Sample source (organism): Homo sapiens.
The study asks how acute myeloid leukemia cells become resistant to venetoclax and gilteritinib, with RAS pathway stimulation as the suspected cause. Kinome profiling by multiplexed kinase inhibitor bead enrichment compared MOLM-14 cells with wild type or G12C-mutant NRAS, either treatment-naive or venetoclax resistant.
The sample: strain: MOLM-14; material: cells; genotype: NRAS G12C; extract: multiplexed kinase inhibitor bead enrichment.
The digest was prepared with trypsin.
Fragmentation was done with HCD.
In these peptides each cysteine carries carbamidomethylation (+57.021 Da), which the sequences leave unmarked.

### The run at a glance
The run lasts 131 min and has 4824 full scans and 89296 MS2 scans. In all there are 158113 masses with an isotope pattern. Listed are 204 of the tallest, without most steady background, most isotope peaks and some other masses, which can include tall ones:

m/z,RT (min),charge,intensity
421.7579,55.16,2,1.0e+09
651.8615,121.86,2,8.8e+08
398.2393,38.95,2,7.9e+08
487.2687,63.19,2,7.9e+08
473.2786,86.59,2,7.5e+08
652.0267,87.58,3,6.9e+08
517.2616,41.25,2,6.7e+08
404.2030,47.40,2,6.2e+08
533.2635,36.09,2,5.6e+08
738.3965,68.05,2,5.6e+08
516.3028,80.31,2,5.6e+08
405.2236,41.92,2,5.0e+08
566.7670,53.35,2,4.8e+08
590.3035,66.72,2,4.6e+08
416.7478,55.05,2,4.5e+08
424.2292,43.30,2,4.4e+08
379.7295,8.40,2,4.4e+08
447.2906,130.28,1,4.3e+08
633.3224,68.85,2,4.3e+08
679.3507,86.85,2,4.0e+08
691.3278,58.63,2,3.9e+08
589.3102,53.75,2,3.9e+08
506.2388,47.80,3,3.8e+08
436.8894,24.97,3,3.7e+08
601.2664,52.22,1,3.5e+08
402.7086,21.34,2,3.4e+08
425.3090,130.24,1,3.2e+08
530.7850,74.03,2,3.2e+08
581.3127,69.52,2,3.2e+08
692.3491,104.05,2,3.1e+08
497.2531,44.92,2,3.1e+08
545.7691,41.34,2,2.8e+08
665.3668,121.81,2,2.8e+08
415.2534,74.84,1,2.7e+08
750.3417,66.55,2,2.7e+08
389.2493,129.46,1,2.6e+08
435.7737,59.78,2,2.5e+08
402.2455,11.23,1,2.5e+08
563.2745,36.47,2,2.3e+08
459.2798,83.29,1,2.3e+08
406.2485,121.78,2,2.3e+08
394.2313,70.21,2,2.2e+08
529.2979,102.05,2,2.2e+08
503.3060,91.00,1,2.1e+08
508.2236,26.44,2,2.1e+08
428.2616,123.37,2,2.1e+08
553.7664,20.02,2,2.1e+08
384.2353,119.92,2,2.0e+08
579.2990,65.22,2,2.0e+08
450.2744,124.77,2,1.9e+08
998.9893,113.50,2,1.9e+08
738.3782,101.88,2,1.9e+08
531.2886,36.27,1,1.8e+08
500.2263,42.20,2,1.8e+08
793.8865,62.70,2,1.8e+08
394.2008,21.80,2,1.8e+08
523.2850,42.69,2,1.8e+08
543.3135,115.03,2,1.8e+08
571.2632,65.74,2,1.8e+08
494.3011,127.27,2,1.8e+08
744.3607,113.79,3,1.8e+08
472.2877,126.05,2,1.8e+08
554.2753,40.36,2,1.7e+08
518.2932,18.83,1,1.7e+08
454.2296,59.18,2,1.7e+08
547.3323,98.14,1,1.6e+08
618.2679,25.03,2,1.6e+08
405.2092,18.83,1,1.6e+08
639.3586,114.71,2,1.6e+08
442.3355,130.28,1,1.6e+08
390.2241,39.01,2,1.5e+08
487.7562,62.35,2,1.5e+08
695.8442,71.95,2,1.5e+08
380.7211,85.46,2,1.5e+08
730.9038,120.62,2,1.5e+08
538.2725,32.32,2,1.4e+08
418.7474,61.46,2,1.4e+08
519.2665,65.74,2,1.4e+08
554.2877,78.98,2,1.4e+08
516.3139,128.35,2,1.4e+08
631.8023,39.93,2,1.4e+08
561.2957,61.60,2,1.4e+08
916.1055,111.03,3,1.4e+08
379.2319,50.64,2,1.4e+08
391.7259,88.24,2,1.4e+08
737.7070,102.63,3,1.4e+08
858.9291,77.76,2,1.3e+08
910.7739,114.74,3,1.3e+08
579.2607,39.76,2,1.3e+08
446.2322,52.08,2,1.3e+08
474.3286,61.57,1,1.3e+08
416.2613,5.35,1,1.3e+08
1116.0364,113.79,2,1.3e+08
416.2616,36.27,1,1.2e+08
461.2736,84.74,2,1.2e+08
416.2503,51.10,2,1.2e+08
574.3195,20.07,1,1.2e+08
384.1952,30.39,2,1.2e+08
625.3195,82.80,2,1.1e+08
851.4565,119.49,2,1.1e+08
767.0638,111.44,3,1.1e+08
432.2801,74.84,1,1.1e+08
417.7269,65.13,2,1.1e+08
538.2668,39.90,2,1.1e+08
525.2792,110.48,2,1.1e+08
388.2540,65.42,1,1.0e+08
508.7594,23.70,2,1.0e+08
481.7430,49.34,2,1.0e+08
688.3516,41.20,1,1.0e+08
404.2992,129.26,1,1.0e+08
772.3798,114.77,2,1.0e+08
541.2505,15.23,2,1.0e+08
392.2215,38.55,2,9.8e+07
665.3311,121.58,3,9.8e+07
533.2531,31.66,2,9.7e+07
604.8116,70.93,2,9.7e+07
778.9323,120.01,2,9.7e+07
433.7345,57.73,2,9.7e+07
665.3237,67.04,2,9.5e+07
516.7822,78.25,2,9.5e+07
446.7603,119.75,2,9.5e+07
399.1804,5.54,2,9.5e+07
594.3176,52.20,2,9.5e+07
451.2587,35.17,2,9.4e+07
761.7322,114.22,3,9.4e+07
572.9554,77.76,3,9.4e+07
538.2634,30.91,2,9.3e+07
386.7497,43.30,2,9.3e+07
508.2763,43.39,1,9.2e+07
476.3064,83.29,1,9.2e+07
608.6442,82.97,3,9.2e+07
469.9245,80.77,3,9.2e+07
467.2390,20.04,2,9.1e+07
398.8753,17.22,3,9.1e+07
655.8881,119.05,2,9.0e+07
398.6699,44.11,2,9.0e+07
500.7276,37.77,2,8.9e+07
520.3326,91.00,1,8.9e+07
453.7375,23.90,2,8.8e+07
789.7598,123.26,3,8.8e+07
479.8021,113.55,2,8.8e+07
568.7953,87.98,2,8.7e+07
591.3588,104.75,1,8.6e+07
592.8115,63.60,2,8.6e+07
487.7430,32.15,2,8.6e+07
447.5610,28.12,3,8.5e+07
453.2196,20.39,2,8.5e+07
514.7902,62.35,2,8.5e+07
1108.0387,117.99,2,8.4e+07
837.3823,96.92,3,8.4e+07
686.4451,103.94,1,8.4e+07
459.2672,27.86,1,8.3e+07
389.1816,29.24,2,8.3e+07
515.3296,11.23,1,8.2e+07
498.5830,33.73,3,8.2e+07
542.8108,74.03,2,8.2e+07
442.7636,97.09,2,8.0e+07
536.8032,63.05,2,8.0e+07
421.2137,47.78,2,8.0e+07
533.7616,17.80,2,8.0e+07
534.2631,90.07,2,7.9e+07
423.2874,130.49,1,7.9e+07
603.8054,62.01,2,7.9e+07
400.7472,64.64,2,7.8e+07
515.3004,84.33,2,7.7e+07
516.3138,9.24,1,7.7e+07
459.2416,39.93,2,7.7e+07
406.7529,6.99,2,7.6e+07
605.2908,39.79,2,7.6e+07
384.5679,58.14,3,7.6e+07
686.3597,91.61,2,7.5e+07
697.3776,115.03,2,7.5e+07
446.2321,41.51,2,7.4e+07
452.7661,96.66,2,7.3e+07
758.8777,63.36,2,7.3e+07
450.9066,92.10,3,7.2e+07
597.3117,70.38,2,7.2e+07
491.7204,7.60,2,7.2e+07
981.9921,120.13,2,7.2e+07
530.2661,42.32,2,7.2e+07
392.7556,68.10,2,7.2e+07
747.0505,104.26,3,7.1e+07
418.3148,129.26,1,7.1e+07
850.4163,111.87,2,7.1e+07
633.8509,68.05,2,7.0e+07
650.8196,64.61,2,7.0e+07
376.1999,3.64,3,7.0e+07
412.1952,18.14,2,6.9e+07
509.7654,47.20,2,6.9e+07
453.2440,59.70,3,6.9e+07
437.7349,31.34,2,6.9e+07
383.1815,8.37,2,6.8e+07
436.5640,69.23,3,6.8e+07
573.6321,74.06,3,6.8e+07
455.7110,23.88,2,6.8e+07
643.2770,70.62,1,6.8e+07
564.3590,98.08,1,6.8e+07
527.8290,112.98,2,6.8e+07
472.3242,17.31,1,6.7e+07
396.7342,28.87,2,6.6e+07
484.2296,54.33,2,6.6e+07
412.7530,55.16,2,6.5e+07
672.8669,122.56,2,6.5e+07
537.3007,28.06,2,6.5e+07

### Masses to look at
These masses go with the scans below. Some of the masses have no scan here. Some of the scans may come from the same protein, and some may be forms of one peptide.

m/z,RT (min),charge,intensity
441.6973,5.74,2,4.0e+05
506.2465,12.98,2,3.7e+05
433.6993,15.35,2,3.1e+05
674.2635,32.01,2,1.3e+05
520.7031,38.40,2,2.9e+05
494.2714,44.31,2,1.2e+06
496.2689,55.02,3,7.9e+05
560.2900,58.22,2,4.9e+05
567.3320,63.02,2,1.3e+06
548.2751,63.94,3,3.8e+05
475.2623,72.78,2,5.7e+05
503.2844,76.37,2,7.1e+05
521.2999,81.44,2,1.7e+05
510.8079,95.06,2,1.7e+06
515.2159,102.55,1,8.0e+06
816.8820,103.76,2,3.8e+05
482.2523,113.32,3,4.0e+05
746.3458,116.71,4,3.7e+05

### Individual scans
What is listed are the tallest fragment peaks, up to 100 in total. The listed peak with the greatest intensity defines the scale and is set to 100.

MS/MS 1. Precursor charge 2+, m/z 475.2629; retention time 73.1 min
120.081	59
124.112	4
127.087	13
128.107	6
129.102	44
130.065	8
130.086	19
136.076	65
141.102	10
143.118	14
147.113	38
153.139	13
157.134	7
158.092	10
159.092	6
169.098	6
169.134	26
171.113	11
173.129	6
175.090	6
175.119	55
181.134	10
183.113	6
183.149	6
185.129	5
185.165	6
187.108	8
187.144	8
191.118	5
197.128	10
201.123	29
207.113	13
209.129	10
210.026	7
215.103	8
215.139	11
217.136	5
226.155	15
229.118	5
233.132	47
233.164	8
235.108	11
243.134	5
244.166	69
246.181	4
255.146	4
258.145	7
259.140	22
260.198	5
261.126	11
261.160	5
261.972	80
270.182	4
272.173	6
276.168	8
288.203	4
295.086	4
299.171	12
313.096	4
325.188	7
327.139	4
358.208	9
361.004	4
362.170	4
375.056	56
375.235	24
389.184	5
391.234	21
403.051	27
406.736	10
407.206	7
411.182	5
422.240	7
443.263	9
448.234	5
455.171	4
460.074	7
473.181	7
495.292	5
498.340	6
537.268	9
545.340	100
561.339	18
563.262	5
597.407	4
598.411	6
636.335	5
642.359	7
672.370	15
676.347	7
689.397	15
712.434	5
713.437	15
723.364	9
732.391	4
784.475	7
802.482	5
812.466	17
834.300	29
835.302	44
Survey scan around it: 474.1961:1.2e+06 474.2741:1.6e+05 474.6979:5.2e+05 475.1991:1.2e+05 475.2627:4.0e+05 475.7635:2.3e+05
Shortlist:
1. M[+15.9949]LQGIFPK (near certain, 99%)
Source protein: Dedicator of cytokinesis protein 2 (DOCK2, Q92608)
Matched peaks: [(244.17, "y2+"), (120.08, "immonium F"), (233.13, "a2+"), (129.10, "y1-H2O+"), (147.11, "y1+"), (391.23, "y3+"), (130.09, "y1-NH3+"), (561.34, "y5+"), (672.37, "y6-NH3+"), (689.40, "y6+"), (226.16, "y2-H2O+"), (299.17, "int LQG"), (261.13, "b2+"), (197.13, "b2-CH4SO+"), (443.26, "precursor-CH4SO++"), (642.36, "b6-CH4SO+"), (325.19, "b3-CH4SO+"), (802.48, "y7+"), (389.18, "b3+"), (495.29, "b5-CH4SO+")]

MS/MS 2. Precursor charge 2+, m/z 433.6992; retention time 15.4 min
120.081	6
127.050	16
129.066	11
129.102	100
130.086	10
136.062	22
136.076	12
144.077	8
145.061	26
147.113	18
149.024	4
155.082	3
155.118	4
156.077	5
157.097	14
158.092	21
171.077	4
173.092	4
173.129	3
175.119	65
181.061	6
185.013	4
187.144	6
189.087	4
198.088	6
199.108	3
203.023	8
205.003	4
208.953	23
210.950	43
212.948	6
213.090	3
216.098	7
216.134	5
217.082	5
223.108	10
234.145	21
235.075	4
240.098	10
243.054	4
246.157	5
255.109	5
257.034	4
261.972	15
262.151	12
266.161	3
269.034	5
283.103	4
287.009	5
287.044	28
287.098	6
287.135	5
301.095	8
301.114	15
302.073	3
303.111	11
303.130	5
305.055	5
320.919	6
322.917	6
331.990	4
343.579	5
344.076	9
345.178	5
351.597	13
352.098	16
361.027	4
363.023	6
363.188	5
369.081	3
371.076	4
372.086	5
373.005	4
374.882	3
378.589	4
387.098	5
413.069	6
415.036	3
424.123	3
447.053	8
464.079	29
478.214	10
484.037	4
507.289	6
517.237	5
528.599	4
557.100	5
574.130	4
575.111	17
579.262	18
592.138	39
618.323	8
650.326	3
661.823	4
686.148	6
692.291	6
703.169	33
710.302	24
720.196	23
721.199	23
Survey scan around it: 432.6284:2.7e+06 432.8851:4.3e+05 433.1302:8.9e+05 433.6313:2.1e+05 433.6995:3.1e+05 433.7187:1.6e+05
Shortlist:
1. GVMTDESK (near certain, 99%)
Source protein: Dedicator of cytokinesis protein 2 (DOCK2, Q92608)
Matched peaks: [(129.10, "a2+"), (710.30, "y6+"), (234.15, "y2+"), (147.11, "y1+"), (579.26, "y5+"), (157.10, "b2+"), (478.21, "y4+"), (130.09, "y1-NH3+"), (692.29, "y6-H2O+"), (363.19, "y3+"), (345.18, "y3-H2O+"), (216.13, "y2-H2O+")]

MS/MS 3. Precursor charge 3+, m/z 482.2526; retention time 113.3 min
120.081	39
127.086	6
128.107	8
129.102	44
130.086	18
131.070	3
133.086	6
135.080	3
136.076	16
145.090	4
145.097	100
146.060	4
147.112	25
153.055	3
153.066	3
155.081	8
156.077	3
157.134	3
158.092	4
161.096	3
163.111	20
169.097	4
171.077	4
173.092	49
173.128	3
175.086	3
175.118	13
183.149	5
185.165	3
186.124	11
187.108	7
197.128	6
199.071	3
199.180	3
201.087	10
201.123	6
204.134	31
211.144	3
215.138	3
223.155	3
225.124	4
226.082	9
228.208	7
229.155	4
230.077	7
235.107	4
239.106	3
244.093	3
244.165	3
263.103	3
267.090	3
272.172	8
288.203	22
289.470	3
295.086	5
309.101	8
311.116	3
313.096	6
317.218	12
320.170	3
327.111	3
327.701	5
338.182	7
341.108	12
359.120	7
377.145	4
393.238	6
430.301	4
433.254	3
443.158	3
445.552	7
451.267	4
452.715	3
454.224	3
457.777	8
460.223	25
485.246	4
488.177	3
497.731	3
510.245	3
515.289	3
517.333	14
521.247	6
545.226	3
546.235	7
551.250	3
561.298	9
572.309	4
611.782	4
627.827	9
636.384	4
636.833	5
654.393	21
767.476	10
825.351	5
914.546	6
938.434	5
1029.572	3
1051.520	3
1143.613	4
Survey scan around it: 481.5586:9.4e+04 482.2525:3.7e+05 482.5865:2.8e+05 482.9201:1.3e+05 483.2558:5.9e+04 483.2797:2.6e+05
Shortlist:
1. TAENDFLHSLLGK (near certain, 99%)
Source protein: Dedicator of cytokinesis protein 2 (DOCK2, Q92608)
Matched peaks: [(145.10, "a2+"), (173.09, "b2+"), (129.10, "y1-H2O+"), (120.08, "immonium F"), (204.13, "y2+"), (147.11, "y1+"), (654.39, "y6+"), (130.09, "y1-NH3+"), (517.33, "y5+"), (317.22, "y3+"), (341.11, "int END-H2O"), (186.12, "y2-H2O+"), (201.09, "int AE"), (767.48, "y7+"), (226.08, "int EN-H2O"), (627.83, "y11-H2O++"), (155.08, "b2-H2O+"), (457.78, "y8++"), (187.11, "y2-NH3+"), (359.12, "int END"), (230.08, "int ND"), (338.18, "int LHS"), (914.55, "y8+"), (201.12, "int SL"), (636.83, "y11++"), (327.70, "y6++"), (377.15, "int NDF"), (430.30, "y4+"), (1143.61, "y10+"), (451.27, "int LHSL"), (636.38, "y6-H2O+"), (572.31, "y10++"), (485.25, "int FLHS"), (235.11, "int DF-CO"), (1029.57, "y9+"), (244.09, "int EN"), (173.13, "int SL-CO"), (515.29, "y9++"), (320.17, "int LHS-H2O"), (263.10, "int DF")]

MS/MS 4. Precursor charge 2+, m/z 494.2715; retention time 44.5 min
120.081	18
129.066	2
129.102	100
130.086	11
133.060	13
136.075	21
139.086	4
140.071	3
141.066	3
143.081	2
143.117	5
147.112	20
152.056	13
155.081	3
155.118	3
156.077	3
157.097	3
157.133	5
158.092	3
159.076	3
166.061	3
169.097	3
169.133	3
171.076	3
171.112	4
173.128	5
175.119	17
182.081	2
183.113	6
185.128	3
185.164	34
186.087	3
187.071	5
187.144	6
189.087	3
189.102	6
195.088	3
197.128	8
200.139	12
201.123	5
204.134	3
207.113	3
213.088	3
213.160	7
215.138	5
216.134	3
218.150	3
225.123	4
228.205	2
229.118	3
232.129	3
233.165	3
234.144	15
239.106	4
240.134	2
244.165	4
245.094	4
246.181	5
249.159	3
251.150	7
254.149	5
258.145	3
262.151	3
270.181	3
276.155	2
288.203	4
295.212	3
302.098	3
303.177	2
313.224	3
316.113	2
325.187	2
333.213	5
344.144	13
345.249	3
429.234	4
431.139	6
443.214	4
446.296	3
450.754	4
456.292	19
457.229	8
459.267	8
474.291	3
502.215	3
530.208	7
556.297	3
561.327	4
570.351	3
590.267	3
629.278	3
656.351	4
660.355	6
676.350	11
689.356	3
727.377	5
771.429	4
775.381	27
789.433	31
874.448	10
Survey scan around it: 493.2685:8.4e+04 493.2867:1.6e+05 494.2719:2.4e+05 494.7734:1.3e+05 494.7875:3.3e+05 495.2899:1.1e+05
Shortlist:
1. IVDGEEVVK (near certain, 99%)
Source protein: Dedicator of cytokinesis protein 2 (DOCK2, Q92608)
Matched peaks: [(129.10, "y1-H2O+"), (185.16, "a2+"), (775.38, "y7+"), (147.11, "y1+"), (130.09, "y1-NH3+"), (874.45, "y8+"), (213.16, "b2+"), (660.36, "y6+"), (246.18, "y2+"), (474.29, "y4+"), (345.25, "y3+")]

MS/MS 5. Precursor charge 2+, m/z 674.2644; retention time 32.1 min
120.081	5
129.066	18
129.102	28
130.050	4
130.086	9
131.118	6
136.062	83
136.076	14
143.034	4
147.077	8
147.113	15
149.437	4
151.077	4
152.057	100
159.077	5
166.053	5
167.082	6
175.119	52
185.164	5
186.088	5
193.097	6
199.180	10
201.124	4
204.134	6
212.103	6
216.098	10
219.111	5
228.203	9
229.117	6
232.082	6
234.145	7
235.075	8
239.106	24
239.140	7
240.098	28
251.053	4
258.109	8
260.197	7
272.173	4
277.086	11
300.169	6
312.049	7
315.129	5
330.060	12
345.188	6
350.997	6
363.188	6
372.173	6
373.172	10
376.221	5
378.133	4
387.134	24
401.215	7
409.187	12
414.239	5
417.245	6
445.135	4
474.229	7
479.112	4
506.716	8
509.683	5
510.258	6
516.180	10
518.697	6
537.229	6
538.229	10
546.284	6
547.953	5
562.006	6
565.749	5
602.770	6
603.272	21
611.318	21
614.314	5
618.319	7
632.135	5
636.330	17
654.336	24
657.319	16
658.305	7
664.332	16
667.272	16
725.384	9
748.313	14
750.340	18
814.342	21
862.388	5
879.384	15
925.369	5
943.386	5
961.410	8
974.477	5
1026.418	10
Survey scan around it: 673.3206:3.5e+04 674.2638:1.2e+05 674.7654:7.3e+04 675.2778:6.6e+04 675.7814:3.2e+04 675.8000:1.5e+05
Shortlist:
1. EQM[+15.9949]EFEESM[+15.9949]R (near certain, 99%)
Source protein: Dedicator of cytokinesis protein 2 (DOCK2, Q92608)
Matched peaks: [(175.12, "y1+"), (240.10, "b2-H2O+"), (387.13, "b3-H2O+"), (603.27, "y5-CH4SO+"), (814.34, "y6+"), (750.34, "y6-CH4SO+"), (667.27, "y5+"), (879.38, "y7-CH4SO+"), (409.19, "y3+"), (538.23, "y4+"), (1026.42, "y8-CH4SO+"), (516.18, "b4-H2O+"), (258.11, "b2+"), (474.23, "y4-CH4SO+"), (345.19, "y3-CH4SO+"), (925.37, "y7-H2O+"), (943.39, "y7+"), (120.08, "immonium F")]

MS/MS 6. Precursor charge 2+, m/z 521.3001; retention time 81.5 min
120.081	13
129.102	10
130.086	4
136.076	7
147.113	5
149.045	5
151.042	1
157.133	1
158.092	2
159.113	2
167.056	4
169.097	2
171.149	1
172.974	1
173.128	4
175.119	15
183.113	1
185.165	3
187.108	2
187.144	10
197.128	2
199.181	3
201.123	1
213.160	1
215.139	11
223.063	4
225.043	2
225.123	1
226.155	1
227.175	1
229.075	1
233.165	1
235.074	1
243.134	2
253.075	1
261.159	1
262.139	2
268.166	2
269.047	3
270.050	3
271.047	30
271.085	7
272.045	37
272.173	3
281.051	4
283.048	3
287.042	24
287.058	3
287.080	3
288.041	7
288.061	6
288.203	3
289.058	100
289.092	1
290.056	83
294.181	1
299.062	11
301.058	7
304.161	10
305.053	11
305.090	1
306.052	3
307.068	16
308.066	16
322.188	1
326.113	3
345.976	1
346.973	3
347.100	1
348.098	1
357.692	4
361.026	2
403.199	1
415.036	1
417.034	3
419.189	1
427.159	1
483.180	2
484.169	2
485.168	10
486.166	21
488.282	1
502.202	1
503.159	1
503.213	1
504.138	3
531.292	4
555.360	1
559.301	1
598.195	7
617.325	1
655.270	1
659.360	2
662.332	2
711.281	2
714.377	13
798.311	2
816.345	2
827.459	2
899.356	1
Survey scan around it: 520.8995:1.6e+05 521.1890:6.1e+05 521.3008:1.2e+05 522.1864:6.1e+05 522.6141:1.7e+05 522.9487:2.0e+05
Shortlist:
1. TLIPEAELR (very likely, 85%)
2. other (long shot, 15%)
Source protein: Dedicator of cytokinesis protein 2 (DOCK2, Q92608)
Matched peaks: [(175.12, "y1+"), (714.38, "y6+"), (215.14, "b2+"), (187.14, "a2+"), (357.69, "y6++"), (288.20, "y2+"), (197.13, "b2-H2O+"), (827.46, "y7+"), (158.09, "y1-NH3+"), (488.28, "y4+"), (617.33, "y5+")]

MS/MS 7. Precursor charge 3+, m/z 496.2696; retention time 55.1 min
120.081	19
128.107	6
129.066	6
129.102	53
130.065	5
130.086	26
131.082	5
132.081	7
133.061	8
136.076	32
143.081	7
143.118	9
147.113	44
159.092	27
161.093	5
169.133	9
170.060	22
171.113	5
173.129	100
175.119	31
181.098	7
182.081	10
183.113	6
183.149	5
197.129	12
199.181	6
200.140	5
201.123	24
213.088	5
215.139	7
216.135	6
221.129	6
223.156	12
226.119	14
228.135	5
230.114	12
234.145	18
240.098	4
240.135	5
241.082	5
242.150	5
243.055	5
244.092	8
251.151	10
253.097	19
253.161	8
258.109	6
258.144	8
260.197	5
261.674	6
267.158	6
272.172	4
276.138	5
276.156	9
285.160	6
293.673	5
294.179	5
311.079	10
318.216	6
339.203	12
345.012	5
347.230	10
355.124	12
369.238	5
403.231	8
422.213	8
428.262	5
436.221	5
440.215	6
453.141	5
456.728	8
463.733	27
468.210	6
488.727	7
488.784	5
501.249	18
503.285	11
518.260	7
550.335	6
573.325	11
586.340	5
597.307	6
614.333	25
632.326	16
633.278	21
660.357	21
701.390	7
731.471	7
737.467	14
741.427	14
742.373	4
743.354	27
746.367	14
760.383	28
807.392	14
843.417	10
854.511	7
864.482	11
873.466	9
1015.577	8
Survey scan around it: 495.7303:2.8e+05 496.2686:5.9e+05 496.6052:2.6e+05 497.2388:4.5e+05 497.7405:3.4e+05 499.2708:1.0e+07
Shortlist:
1. M[+15.9949]KPQLLQENLEK (likely, 75%)
2. other (long shot, 25%)
Source protein: Dedicator of cytokinesis protein 2 (DOCK2, Q92608), if the peptide is right
Matched peaks: [(129.10, "y1-H2O+"), (147.11, "y1+"), (760.38, "y6+"), (743.35, "y6-NH3+"), (130.09, "y1-NH3+"), (614.33, "b5+"), (501.25, "b4+"), (632.33, "y5+"), (503.29, "y4+"), (873.47, "y7+"), (276.16, "y2+"), (258.14, "y2-H2O+"), (597.31, "b5-NH3+"), (550.34, "b5-CH4SO+"), (586.34, "a5+"), (276.14, "b2+"), (742.37, "y6-H2O+")]

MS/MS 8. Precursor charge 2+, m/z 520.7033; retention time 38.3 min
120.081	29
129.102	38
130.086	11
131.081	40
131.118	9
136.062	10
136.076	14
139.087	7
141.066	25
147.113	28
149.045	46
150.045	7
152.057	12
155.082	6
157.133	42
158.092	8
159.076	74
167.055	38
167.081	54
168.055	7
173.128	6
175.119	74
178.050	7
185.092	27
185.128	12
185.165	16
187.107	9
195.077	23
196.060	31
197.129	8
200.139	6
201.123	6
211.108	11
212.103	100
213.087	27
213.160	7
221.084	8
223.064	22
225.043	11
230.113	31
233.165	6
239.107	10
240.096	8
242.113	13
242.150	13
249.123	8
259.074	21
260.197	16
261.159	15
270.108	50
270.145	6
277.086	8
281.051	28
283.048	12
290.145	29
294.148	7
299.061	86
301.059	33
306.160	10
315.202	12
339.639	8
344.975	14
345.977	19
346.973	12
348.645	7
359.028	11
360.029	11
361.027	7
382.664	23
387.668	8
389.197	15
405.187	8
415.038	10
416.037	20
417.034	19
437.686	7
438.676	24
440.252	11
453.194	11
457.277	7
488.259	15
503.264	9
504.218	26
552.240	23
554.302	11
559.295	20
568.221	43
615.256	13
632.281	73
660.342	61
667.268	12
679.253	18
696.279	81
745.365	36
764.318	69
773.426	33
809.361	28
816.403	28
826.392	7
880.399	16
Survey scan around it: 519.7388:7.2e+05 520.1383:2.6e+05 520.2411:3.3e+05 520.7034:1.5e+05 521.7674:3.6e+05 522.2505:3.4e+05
Shortlist:
1. EM[+15.9949]PDFDDR (very likely, 90%)
Source protein: Dedicator of cytokinesis protein 2 (DOCK2, Q92608)
Matched peaks: [(175.12, "y1+"), (764.32, "y6+"), (120.08, "immonium F"), (290.15, "y2+"), (213.09, "b2-CH4SO+"), (382.66, "y6++"), (552.24, "y4+"), (259.07, "b2-H2O+"), (667.27, "y5+"), (158.09, "y1-NH3+"), (277.09, "b2+")]
Probably mixed in: ASALQDM[+15.9949]MR, charge 2, m/z 519.74; its peaks: b2+ 159.08, b3+ 230.11, y2+ 306.16, y3+ 453.19, y4+ 568.22, y5+ 696.28, y6+ 809.36, y7+ 880.40

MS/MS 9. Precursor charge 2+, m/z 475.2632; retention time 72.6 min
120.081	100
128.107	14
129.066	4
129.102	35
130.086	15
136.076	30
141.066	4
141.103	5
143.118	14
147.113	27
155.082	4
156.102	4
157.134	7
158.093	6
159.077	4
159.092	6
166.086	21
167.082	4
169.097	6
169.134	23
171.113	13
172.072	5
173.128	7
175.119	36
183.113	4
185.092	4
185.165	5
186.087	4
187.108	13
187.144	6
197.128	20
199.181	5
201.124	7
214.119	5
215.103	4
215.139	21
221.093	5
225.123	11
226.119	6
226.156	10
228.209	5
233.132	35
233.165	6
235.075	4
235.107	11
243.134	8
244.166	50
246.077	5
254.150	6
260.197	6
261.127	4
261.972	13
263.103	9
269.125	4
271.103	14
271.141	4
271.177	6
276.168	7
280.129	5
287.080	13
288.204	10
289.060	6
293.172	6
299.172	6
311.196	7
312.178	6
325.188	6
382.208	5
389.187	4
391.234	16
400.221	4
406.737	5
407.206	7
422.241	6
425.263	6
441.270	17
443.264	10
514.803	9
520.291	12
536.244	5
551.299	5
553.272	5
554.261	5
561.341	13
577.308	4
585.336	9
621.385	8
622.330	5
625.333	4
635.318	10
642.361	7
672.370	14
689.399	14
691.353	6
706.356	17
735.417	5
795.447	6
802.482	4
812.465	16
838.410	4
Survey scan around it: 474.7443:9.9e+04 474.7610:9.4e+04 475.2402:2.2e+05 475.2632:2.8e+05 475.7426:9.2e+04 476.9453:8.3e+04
The same precursor as scan 1. Shared peaks include scan 1's b2+, b3+, y1+, y2+, y3+, y5+, y6+ and y7+.
Shortlist:
1. M[+15.9949]LQGIFPK (near certain, 99%)
Source protein: Dedicator of cytokinesis protein 2 (DOCK2, Q92608)
Matched peaks: [(120.08, "immonium F"), (244.17, "y2+"), (129.10, "y1-H2O+"), (233.13, "a2+"), (147.11, "y1+"), (197.13, "b2-CH4SO+"), (706.36, "b6+"), (391.23, "y3+"), (130.09, "y1-NH3+"), (689.40, "y6+"), (672.37, "y6-NH3+"), (561.34, "y5+"), (226.16, "y2-H2O+"), (443.26, "precursor-CH4SO++"), (642.36, "b6-CH4SO+"), (299.17, "int LQG"), (325.19, "b3-CH4SO+"), (382.21, "b4-CH4SO+"), (389.19, "b3+"), (802.48, "y7+"), (261.13, "b2+")]

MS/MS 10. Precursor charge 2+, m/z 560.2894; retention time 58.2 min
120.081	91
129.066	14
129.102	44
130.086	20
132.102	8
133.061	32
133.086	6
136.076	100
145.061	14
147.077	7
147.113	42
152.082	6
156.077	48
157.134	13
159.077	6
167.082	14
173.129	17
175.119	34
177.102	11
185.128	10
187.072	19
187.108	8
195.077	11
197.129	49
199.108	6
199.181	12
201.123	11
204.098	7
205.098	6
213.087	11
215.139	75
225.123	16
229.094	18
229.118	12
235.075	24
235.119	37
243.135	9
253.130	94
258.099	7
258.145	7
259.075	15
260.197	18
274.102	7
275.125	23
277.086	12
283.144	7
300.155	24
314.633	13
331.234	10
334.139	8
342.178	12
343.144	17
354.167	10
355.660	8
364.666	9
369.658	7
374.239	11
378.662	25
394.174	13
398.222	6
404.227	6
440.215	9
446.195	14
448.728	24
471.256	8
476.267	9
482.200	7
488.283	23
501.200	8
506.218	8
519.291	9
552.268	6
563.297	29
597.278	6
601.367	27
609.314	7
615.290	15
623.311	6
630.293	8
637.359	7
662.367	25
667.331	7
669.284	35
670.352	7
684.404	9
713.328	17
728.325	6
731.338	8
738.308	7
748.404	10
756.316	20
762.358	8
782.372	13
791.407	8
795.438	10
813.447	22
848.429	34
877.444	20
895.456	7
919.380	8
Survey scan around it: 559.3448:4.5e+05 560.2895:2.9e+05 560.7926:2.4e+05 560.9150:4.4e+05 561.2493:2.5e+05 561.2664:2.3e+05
Shortlist:
1. EIEM[+15.9949]LNNLK (near certain, 99%)
Source protein: Dedicator of cytokinesis protein 2 (DOCK2, Q92608)
Matched peaks: [(215.14, "a2+"), (129.10, "y1-H2O+"), (147.11, "y1+"), (601.37, "y5+"), (488.28, "y4+"), (813.45, "y7-CH4SO+"), (130.09, "y1-NH3+"), (877.44, "y7+"), (260.20, "y2+"), (225.12, "b2-H2O+"), (374.24, "y3+"), (354.17, "b3-H2O+"), (748.40, "y6+"), (243.14, "b2+"), (684.40, "y6-CH4SO+"), (501.20, "b4-H2O+"), (471.26, "y4-NH3+"), (728.33, "b6-H2O+")]
Probably mixed in: SGEGEVSGLMR, charge 2, m/z 561.26; its peaks: b2+ 145.06, y1+ 175.12, b3+ 274.10, y4+ 476.27, y5+ 563.30, y6+ 662.37, y7+ 791.41, y8+ 848.43

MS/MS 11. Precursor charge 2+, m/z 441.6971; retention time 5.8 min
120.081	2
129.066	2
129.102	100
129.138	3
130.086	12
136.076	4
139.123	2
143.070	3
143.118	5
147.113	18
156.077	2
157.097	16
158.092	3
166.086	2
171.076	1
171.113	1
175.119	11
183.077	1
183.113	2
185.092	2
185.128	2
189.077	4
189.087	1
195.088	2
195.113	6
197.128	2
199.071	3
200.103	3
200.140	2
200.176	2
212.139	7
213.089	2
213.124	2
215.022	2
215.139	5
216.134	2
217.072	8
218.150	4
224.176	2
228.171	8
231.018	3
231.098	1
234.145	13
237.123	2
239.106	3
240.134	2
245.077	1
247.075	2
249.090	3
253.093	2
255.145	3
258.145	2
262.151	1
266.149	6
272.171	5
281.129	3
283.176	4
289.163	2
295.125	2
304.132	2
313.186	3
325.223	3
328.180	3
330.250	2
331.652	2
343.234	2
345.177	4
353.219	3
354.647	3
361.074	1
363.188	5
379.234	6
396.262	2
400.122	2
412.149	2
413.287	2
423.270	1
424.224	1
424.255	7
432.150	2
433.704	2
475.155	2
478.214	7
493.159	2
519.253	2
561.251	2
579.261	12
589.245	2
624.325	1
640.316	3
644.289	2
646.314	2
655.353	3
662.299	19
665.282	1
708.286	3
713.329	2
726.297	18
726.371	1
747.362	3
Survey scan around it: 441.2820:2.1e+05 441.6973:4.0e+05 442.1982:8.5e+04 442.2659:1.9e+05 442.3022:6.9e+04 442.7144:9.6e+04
Against scan 2, the neutral mass is about 16.00 Da heavier. The peaks in common include scan 2's b2+, y1+, y2+, y3+, y4+ and y5+. Shifted by that mass: that scan's y6+ to 726.30.
Shortlist:
1. GVM[+15.9949]TDESK (near certain, 99%)
Source protein: Dedicator of cytokinesis protein 2 (DOCK2, Q92608)
Matched peaks: [(129.10, "a2+"), (662.30, "y6-CH4SO+"), (147.11, "y1+"), (726.30, "y6+"), (157.10, "b2+"), (234.15, "y2+"), (579.26, "y5+"), (130.09, "y1-NH3+"), (478.21, "y4+"), (363.19, "y3+"), (345.18, "y3-H2O+"), (708.29, "y6-H2O+"), (281.13, "y5-H2O++"), (354.65, "y6-H2O++"), (249.09, "int M[+15.9949]T"), (216.13, "y2-H2O+"), (240.13, "b3-CH4SO+"), (304.13, "b3+"), (561.25, "y5-H2O+"), (493.16, "int M[+15.9949]TDE"), (245.08, "int DE"), (231.10, "y4-NH3++")]

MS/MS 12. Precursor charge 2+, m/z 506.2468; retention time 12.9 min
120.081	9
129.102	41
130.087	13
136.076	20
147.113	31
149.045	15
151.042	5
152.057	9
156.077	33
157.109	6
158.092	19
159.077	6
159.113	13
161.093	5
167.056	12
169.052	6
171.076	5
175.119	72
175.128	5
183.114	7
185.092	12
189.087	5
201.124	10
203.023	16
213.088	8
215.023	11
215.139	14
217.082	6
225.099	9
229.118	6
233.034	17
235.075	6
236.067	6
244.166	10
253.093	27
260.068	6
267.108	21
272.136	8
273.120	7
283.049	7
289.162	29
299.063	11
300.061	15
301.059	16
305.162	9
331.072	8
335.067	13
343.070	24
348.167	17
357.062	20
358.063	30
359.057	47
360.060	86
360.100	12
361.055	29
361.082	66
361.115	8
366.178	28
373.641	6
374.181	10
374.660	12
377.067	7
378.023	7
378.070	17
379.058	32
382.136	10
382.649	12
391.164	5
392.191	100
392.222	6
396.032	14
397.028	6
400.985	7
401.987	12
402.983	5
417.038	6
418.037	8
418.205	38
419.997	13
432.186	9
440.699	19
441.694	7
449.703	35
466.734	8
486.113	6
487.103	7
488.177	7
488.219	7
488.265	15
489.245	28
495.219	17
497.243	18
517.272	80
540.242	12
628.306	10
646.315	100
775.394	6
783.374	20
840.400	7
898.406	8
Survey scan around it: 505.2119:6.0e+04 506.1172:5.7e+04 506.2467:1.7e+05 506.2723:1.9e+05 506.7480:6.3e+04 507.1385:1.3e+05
Shortlist:
1. LDHEVEGGR (near certain, 99%)
Source protein: Dedicator of cytokinesis protein 2 (DOCK2, Q92608) (or a close relative)
Matched peaks: [(646.32, "y6+"), (392.19, "y7++"), (517.27, "y5+"), (175.12, "y1+"), (418.21, "y4+"), (449.70, "y8++"), (289.16, "y3+"), (366.18, "b3+"), (783.37, "y7+"), (440.70, "y8-H2O++"), (158.09, "y1-NH3+"), (497.24, "precursor-H2O++"), (348.17, "b3-H2O+"), (495.22, "b4+"), (628.31, "y6-H2O+"), (382.14, "int DHE"), (201.12, "a2+"), (898.41, "y8+"), (272.14, "y3-NH3+"), (157.11, "y1-H2O+"), (229.12, "b2+")]

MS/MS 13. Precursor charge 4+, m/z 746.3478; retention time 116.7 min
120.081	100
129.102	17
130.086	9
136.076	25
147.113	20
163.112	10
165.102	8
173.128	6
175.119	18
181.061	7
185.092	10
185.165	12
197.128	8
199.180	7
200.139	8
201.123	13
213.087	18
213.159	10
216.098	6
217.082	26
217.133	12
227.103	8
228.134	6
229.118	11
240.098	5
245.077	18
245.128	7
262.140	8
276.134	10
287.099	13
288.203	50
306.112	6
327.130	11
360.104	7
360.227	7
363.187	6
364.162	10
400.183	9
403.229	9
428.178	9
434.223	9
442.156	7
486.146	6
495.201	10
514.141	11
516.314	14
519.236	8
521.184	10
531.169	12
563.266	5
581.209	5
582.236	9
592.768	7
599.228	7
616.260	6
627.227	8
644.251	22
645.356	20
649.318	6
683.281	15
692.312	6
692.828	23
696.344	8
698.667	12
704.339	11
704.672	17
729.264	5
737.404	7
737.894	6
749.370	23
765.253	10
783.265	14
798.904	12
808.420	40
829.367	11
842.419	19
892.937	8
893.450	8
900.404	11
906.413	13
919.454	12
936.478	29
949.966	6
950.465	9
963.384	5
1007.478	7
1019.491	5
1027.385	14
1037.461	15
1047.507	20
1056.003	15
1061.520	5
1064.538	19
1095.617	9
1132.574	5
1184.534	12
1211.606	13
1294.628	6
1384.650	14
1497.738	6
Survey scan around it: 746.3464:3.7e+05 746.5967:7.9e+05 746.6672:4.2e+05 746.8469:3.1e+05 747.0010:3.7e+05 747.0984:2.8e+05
Shortlist:
1. DEDGNILDPDNTSVISLFHAHEEATDK (near certain, 99%)
Source protein: Dedicator of cytokinesis protein 2 (DOCK2, Q92608)
Matched peaks: [(120.08, "immonium F"), (217.08, "a2+"), (692.83, "y12++"), (749.37, "y13++"), (644.25, "b6+"), (147.11, "y1+"), (842.42, "y15++"), (213.09, "int DP"), (245.08, "b2+"), (704.67, "y19+++ iso1"), (129.10, "y1-H2O+"), (1037.46, "y9+"), (1056.00, "y19++"), (1384.65, "y12+"), (201.12, "int IS"), (287.10, "int DGN"), (1184.53, "y10+"), (531.17, "b5+"), (185.17, "int VI-CO"), (798.90, "y14++"), (900.40, "y8+"), (514.14, "b5-NH3+"), (229.12, "int LD"), (327.13, "int PDN"), (704.34, "y19+++"), (829.37, "y7+"), (213.16, "int VI"), (185.09, "int DP-CO"), (130.09, "y1-NH3+"), (434.22, "y4+"), (950.47, "y17++ iso1"), (428.18, "int PDNT"), (400.18, "int DGNI"), (519.24, "y9++"), (892.94, "y16++"), (200.14, "int NI-CO"), (262.14, "y2+"), (627.23, "b6-NH3+"), (1007.48, "y18++"), (592.77, "y10++"), (442.16, "int DPDN"), (360.10, "b3+"), (692.31, "y6+"), (363.19, "y3+"), (216.10, "int NT"), (649.32, "y11++"), (949.97, "y17++"), (616.26, "a6+"), (173.13, "int IS-CO"), (1497.74, "y13+"), (228.13, "int NI"), (563.27, "y5+")]

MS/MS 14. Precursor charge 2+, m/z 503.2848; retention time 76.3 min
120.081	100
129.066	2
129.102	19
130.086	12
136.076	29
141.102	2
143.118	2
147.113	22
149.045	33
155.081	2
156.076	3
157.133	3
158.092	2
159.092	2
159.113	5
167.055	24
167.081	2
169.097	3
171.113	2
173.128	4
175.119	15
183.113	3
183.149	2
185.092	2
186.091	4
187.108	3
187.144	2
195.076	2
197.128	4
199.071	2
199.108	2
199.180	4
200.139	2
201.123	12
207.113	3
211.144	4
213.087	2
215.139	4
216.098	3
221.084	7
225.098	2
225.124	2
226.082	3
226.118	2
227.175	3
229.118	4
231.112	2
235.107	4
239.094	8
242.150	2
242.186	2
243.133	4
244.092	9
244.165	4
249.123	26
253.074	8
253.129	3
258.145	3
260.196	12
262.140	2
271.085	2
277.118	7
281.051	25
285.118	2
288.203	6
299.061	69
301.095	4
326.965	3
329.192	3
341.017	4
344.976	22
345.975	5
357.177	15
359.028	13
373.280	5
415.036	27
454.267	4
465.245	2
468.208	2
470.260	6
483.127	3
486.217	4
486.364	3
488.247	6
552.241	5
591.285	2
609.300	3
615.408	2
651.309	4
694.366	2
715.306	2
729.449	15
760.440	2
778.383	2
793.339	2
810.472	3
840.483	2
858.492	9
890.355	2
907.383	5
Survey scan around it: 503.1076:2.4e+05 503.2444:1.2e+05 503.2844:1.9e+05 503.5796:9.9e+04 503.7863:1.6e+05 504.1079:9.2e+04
Shortlist:
1. FENEIILK (near certain, 99%)
Source protein: Dedicator of cytokinesis protein 2 (DOCK2, Q92608)
Matched peaks: [(120.08, "immonium F"), (249.12, "a2+"), (147.11, "y1+"), (129.10, "y1-H2O+"), (357.18, "int NEI"), (729.45, "y6+"), (260.20, "y2+"), (130.09, "y1-NH3+"), (858.49, "y7+"), (277.12, "b2+"), (470.26, "int NEII"), (373.28, "y3+"), (486.22, "int ENEI"), (486.36, "y4+"), (840.48, "y7-H2O+"), (242.19, "y2-H2O+"), (615.41, "y5+")]

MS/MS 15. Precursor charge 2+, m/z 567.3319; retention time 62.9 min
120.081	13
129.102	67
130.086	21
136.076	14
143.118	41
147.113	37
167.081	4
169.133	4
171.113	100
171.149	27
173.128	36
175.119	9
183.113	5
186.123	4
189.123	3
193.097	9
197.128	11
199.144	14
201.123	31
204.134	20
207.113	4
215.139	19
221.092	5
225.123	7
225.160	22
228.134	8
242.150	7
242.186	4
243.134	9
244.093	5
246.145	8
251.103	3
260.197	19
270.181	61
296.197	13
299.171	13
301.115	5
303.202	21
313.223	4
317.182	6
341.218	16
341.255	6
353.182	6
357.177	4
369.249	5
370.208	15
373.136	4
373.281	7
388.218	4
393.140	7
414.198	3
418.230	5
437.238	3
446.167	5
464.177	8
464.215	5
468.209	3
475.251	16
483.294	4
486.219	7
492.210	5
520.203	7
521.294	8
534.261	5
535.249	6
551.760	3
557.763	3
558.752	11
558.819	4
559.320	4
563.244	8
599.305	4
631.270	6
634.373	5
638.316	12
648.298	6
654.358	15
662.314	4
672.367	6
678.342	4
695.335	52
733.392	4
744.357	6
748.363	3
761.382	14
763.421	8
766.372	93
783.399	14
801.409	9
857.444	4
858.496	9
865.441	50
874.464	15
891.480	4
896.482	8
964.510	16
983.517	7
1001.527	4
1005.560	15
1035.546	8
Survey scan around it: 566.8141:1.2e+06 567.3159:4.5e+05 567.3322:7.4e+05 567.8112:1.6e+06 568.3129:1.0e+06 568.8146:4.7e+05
Compared with scan 14, this peptide measures about 128.09 Da heavier. The peaks in common include that scan's y1+, y2+, y3+ and y7+.
Shortlist:
1. KFENEIILK (very likely, 90%)
Source protein: Dedicator of cytokinesis protein 2 (DOCK2, Q92608)
Matched peaks: [(129.10, "y1-H2O+"), (147.11, "y1+"), (130.09, "y1-NH3+"), (260.20, "y2+"), (874.46, "b7+"), (1005.56, "y8+"), (761.38, "b6+"), (120.08, "immonium F"), (858.50, "y7+"), (373.28, "y3+"), (648.30, "b5+"), (631.27, "b5-NH3+"), (744.36, "b6-NH3+"), (242.19, "y2-H2O+"), (559.32, "precursor-NH3++ iso1"), (558.82, "precursor-NH3++"), (857.44, "b7-NH3+"), (733.39, "a6+")]
Probably mixed in: ELQELSSSIK, charge 2, m/z 567.31; its peaks: b2+ 243.13, y5+ 521.29, y6+ 634.37, y7+ 763.42, y8+ 891.48

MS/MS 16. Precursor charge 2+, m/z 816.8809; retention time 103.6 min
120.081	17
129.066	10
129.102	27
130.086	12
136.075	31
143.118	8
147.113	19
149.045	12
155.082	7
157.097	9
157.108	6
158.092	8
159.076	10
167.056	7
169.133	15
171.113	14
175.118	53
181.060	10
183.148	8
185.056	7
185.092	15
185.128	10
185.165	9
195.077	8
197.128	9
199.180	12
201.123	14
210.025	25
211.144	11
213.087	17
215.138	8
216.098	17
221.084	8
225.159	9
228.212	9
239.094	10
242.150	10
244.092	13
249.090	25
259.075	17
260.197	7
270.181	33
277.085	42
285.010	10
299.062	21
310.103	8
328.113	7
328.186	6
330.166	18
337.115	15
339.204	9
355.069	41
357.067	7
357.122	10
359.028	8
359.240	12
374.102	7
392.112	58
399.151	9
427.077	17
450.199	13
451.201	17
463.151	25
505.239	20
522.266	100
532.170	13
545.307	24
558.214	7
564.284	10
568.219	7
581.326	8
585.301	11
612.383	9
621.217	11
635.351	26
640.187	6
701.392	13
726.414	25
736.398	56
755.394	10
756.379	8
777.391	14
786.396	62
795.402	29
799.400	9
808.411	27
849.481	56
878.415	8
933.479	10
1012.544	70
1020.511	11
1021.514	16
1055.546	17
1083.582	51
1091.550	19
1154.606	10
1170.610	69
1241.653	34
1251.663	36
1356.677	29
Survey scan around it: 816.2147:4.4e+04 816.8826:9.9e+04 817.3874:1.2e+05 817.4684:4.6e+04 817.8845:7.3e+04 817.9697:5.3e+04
Shortlist:
1. M[+15.9949]EDASAYLTLPSYR (near certain, 99%)
Source protein: Dedicator of cytokinesis protein 2 (DOCK2, Q92608)
Matched peaks: [(522.27, "y4+"), (1012.54, "y8+"), (1170.61, "y10+"), (392.11, "b3+"), (736.40, "y6+"), (849.48, "y7+"), (175.12, "y1+"), (1083.58, "y9+"), (277.09, "b2+"), (1241.65, "y11+"), (136.08, "immonium Y"), (1356.68, "y12+"), (635.35, "y5+"), (249.09, "a2+"), (463.15, "b4+"), (505.24, "y4-NH3+"), (259.08, "b2-H2O+"), (213.09, "b2-CH4SO+"), (185.09, "int PS"), (532.17, "b5-H2O+"), (211.14, "int LP"), (621.22, "b6+"), (159.08, "int AS"), (399.15, "b4-CH4SO+"), (197.13, "int LT-H2O"), (157.10, "int PS-CO"), (215.14, "int LT"), (183.15, "int LP-CO"), (158.09, "y1-NH3+"), (374.10, "b3-H2O+"), (328.11, "b3-CH4SO+"), (157.11, "y1-H2O+")]

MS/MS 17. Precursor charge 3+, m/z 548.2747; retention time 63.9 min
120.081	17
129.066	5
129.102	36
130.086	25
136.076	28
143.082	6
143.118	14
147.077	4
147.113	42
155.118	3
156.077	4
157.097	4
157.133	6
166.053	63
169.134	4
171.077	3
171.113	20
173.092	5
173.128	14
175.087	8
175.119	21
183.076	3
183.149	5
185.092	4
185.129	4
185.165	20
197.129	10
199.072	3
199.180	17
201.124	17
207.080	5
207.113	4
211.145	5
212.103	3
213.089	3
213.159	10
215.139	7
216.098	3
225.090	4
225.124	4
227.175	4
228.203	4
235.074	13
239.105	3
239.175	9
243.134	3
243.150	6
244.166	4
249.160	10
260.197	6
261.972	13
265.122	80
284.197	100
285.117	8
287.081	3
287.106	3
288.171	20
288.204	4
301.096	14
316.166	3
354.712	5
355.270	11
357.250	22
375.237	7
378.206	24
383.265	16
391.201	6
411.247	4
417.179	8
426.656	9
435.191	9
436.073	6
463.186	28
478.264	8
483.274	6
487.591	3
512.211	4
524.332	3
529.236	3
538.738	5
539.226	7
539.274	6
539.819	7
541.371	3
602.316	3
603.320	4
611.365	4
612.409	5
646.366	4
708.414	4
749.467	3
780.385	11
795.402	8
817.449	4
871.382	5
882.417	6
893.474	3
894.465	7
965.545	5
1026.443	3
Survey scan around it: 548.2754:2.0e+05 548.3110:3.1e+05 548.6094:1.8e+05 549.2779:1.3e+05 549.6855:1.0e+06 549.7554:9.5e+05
Shortlist:
1. M[+15.9949]SDTNLSEHAAIPLK (very likely, 90%)
Source protein: Dedicator of cytokinesis protein 2 (DOCK2, Q92608)
Matched peaks: [(147.11, "y1+"), (129.10, "y1-H2O+"), (130.09, "y1-NH3+"), (357.25, "y3+"), (235.07, "b2+"), (375.24, "y7++"), (539.82, "y10++"), (260.20, "y2+"), (483.27, "y9++"), (965.55, "y9+"), (207.08, "a2+"), (612.41, "y6+"), (171.08, "b2-CH4SO+"), (749.47, "y7+"), (541.37, "y5+")]

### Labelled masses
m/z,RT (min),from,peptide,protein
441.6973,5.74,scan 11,GVM[+15.9949]TDESK,DOCK2
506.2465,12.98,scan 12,LDHEVEGGR,DOCK2 (or a close relative)
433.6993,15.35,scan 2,GVMTDESK,DOCK2
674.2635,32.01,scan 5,EQM[+15.9949]EFEESM[+15.9949]R,DOCK2
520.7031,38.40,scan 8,EM[+15.9949]PDFDDR,DOCK2
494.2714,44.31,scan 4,IVDGEEVVK,DOCK2
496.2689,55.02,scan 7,M[+15.9949]KPQLLQENLEK (uncertain),"DOCK2, if the peptide is right"
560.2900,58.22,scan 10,EIEM[+15.9949]LNNLK,DOCK2
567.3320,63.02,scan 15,KFENEIILK,DOCK2
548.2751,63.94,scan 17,M[+15.9949]SDTNLSEHAAIPLK,DOCK2
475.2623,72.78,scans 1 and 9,M[+15.9949]LQGIFPK,DOCK2
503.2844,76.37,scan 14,FENEIILK,DOCK2
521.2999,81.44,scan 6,TLIPEAELR,DOCK2
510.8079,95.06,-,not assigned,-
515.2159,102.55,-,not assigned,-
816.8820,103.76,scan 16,M[+15.9949]EDASAYLTLPSYR,DOCK2
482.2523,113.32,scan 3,TAENDFLHSLLGK,DOCK2
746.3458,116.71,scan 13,DEDGNILDPDNTSVISLFHAHEEATDK,DOCK2

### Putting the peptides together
- Scans 1, 2, 3, 4, 5, 6, 8, 9, 10, 11, 12, 13, 14, 15, 16 and 17: 14 peptides of Dedicator of cytokinesis protein 2 (DOCK2, Q92608). These scans cover residues 54-61, 167-193, 269-277, 354-366, 559-572, 639-647, 762-771, 1096-1104, 1127-1144, 1190-1197, 1621-1628 and 1730-1744 of its 1830 residues. 1 of the peptides could also come from a close relative. Scan 7 may belong here too.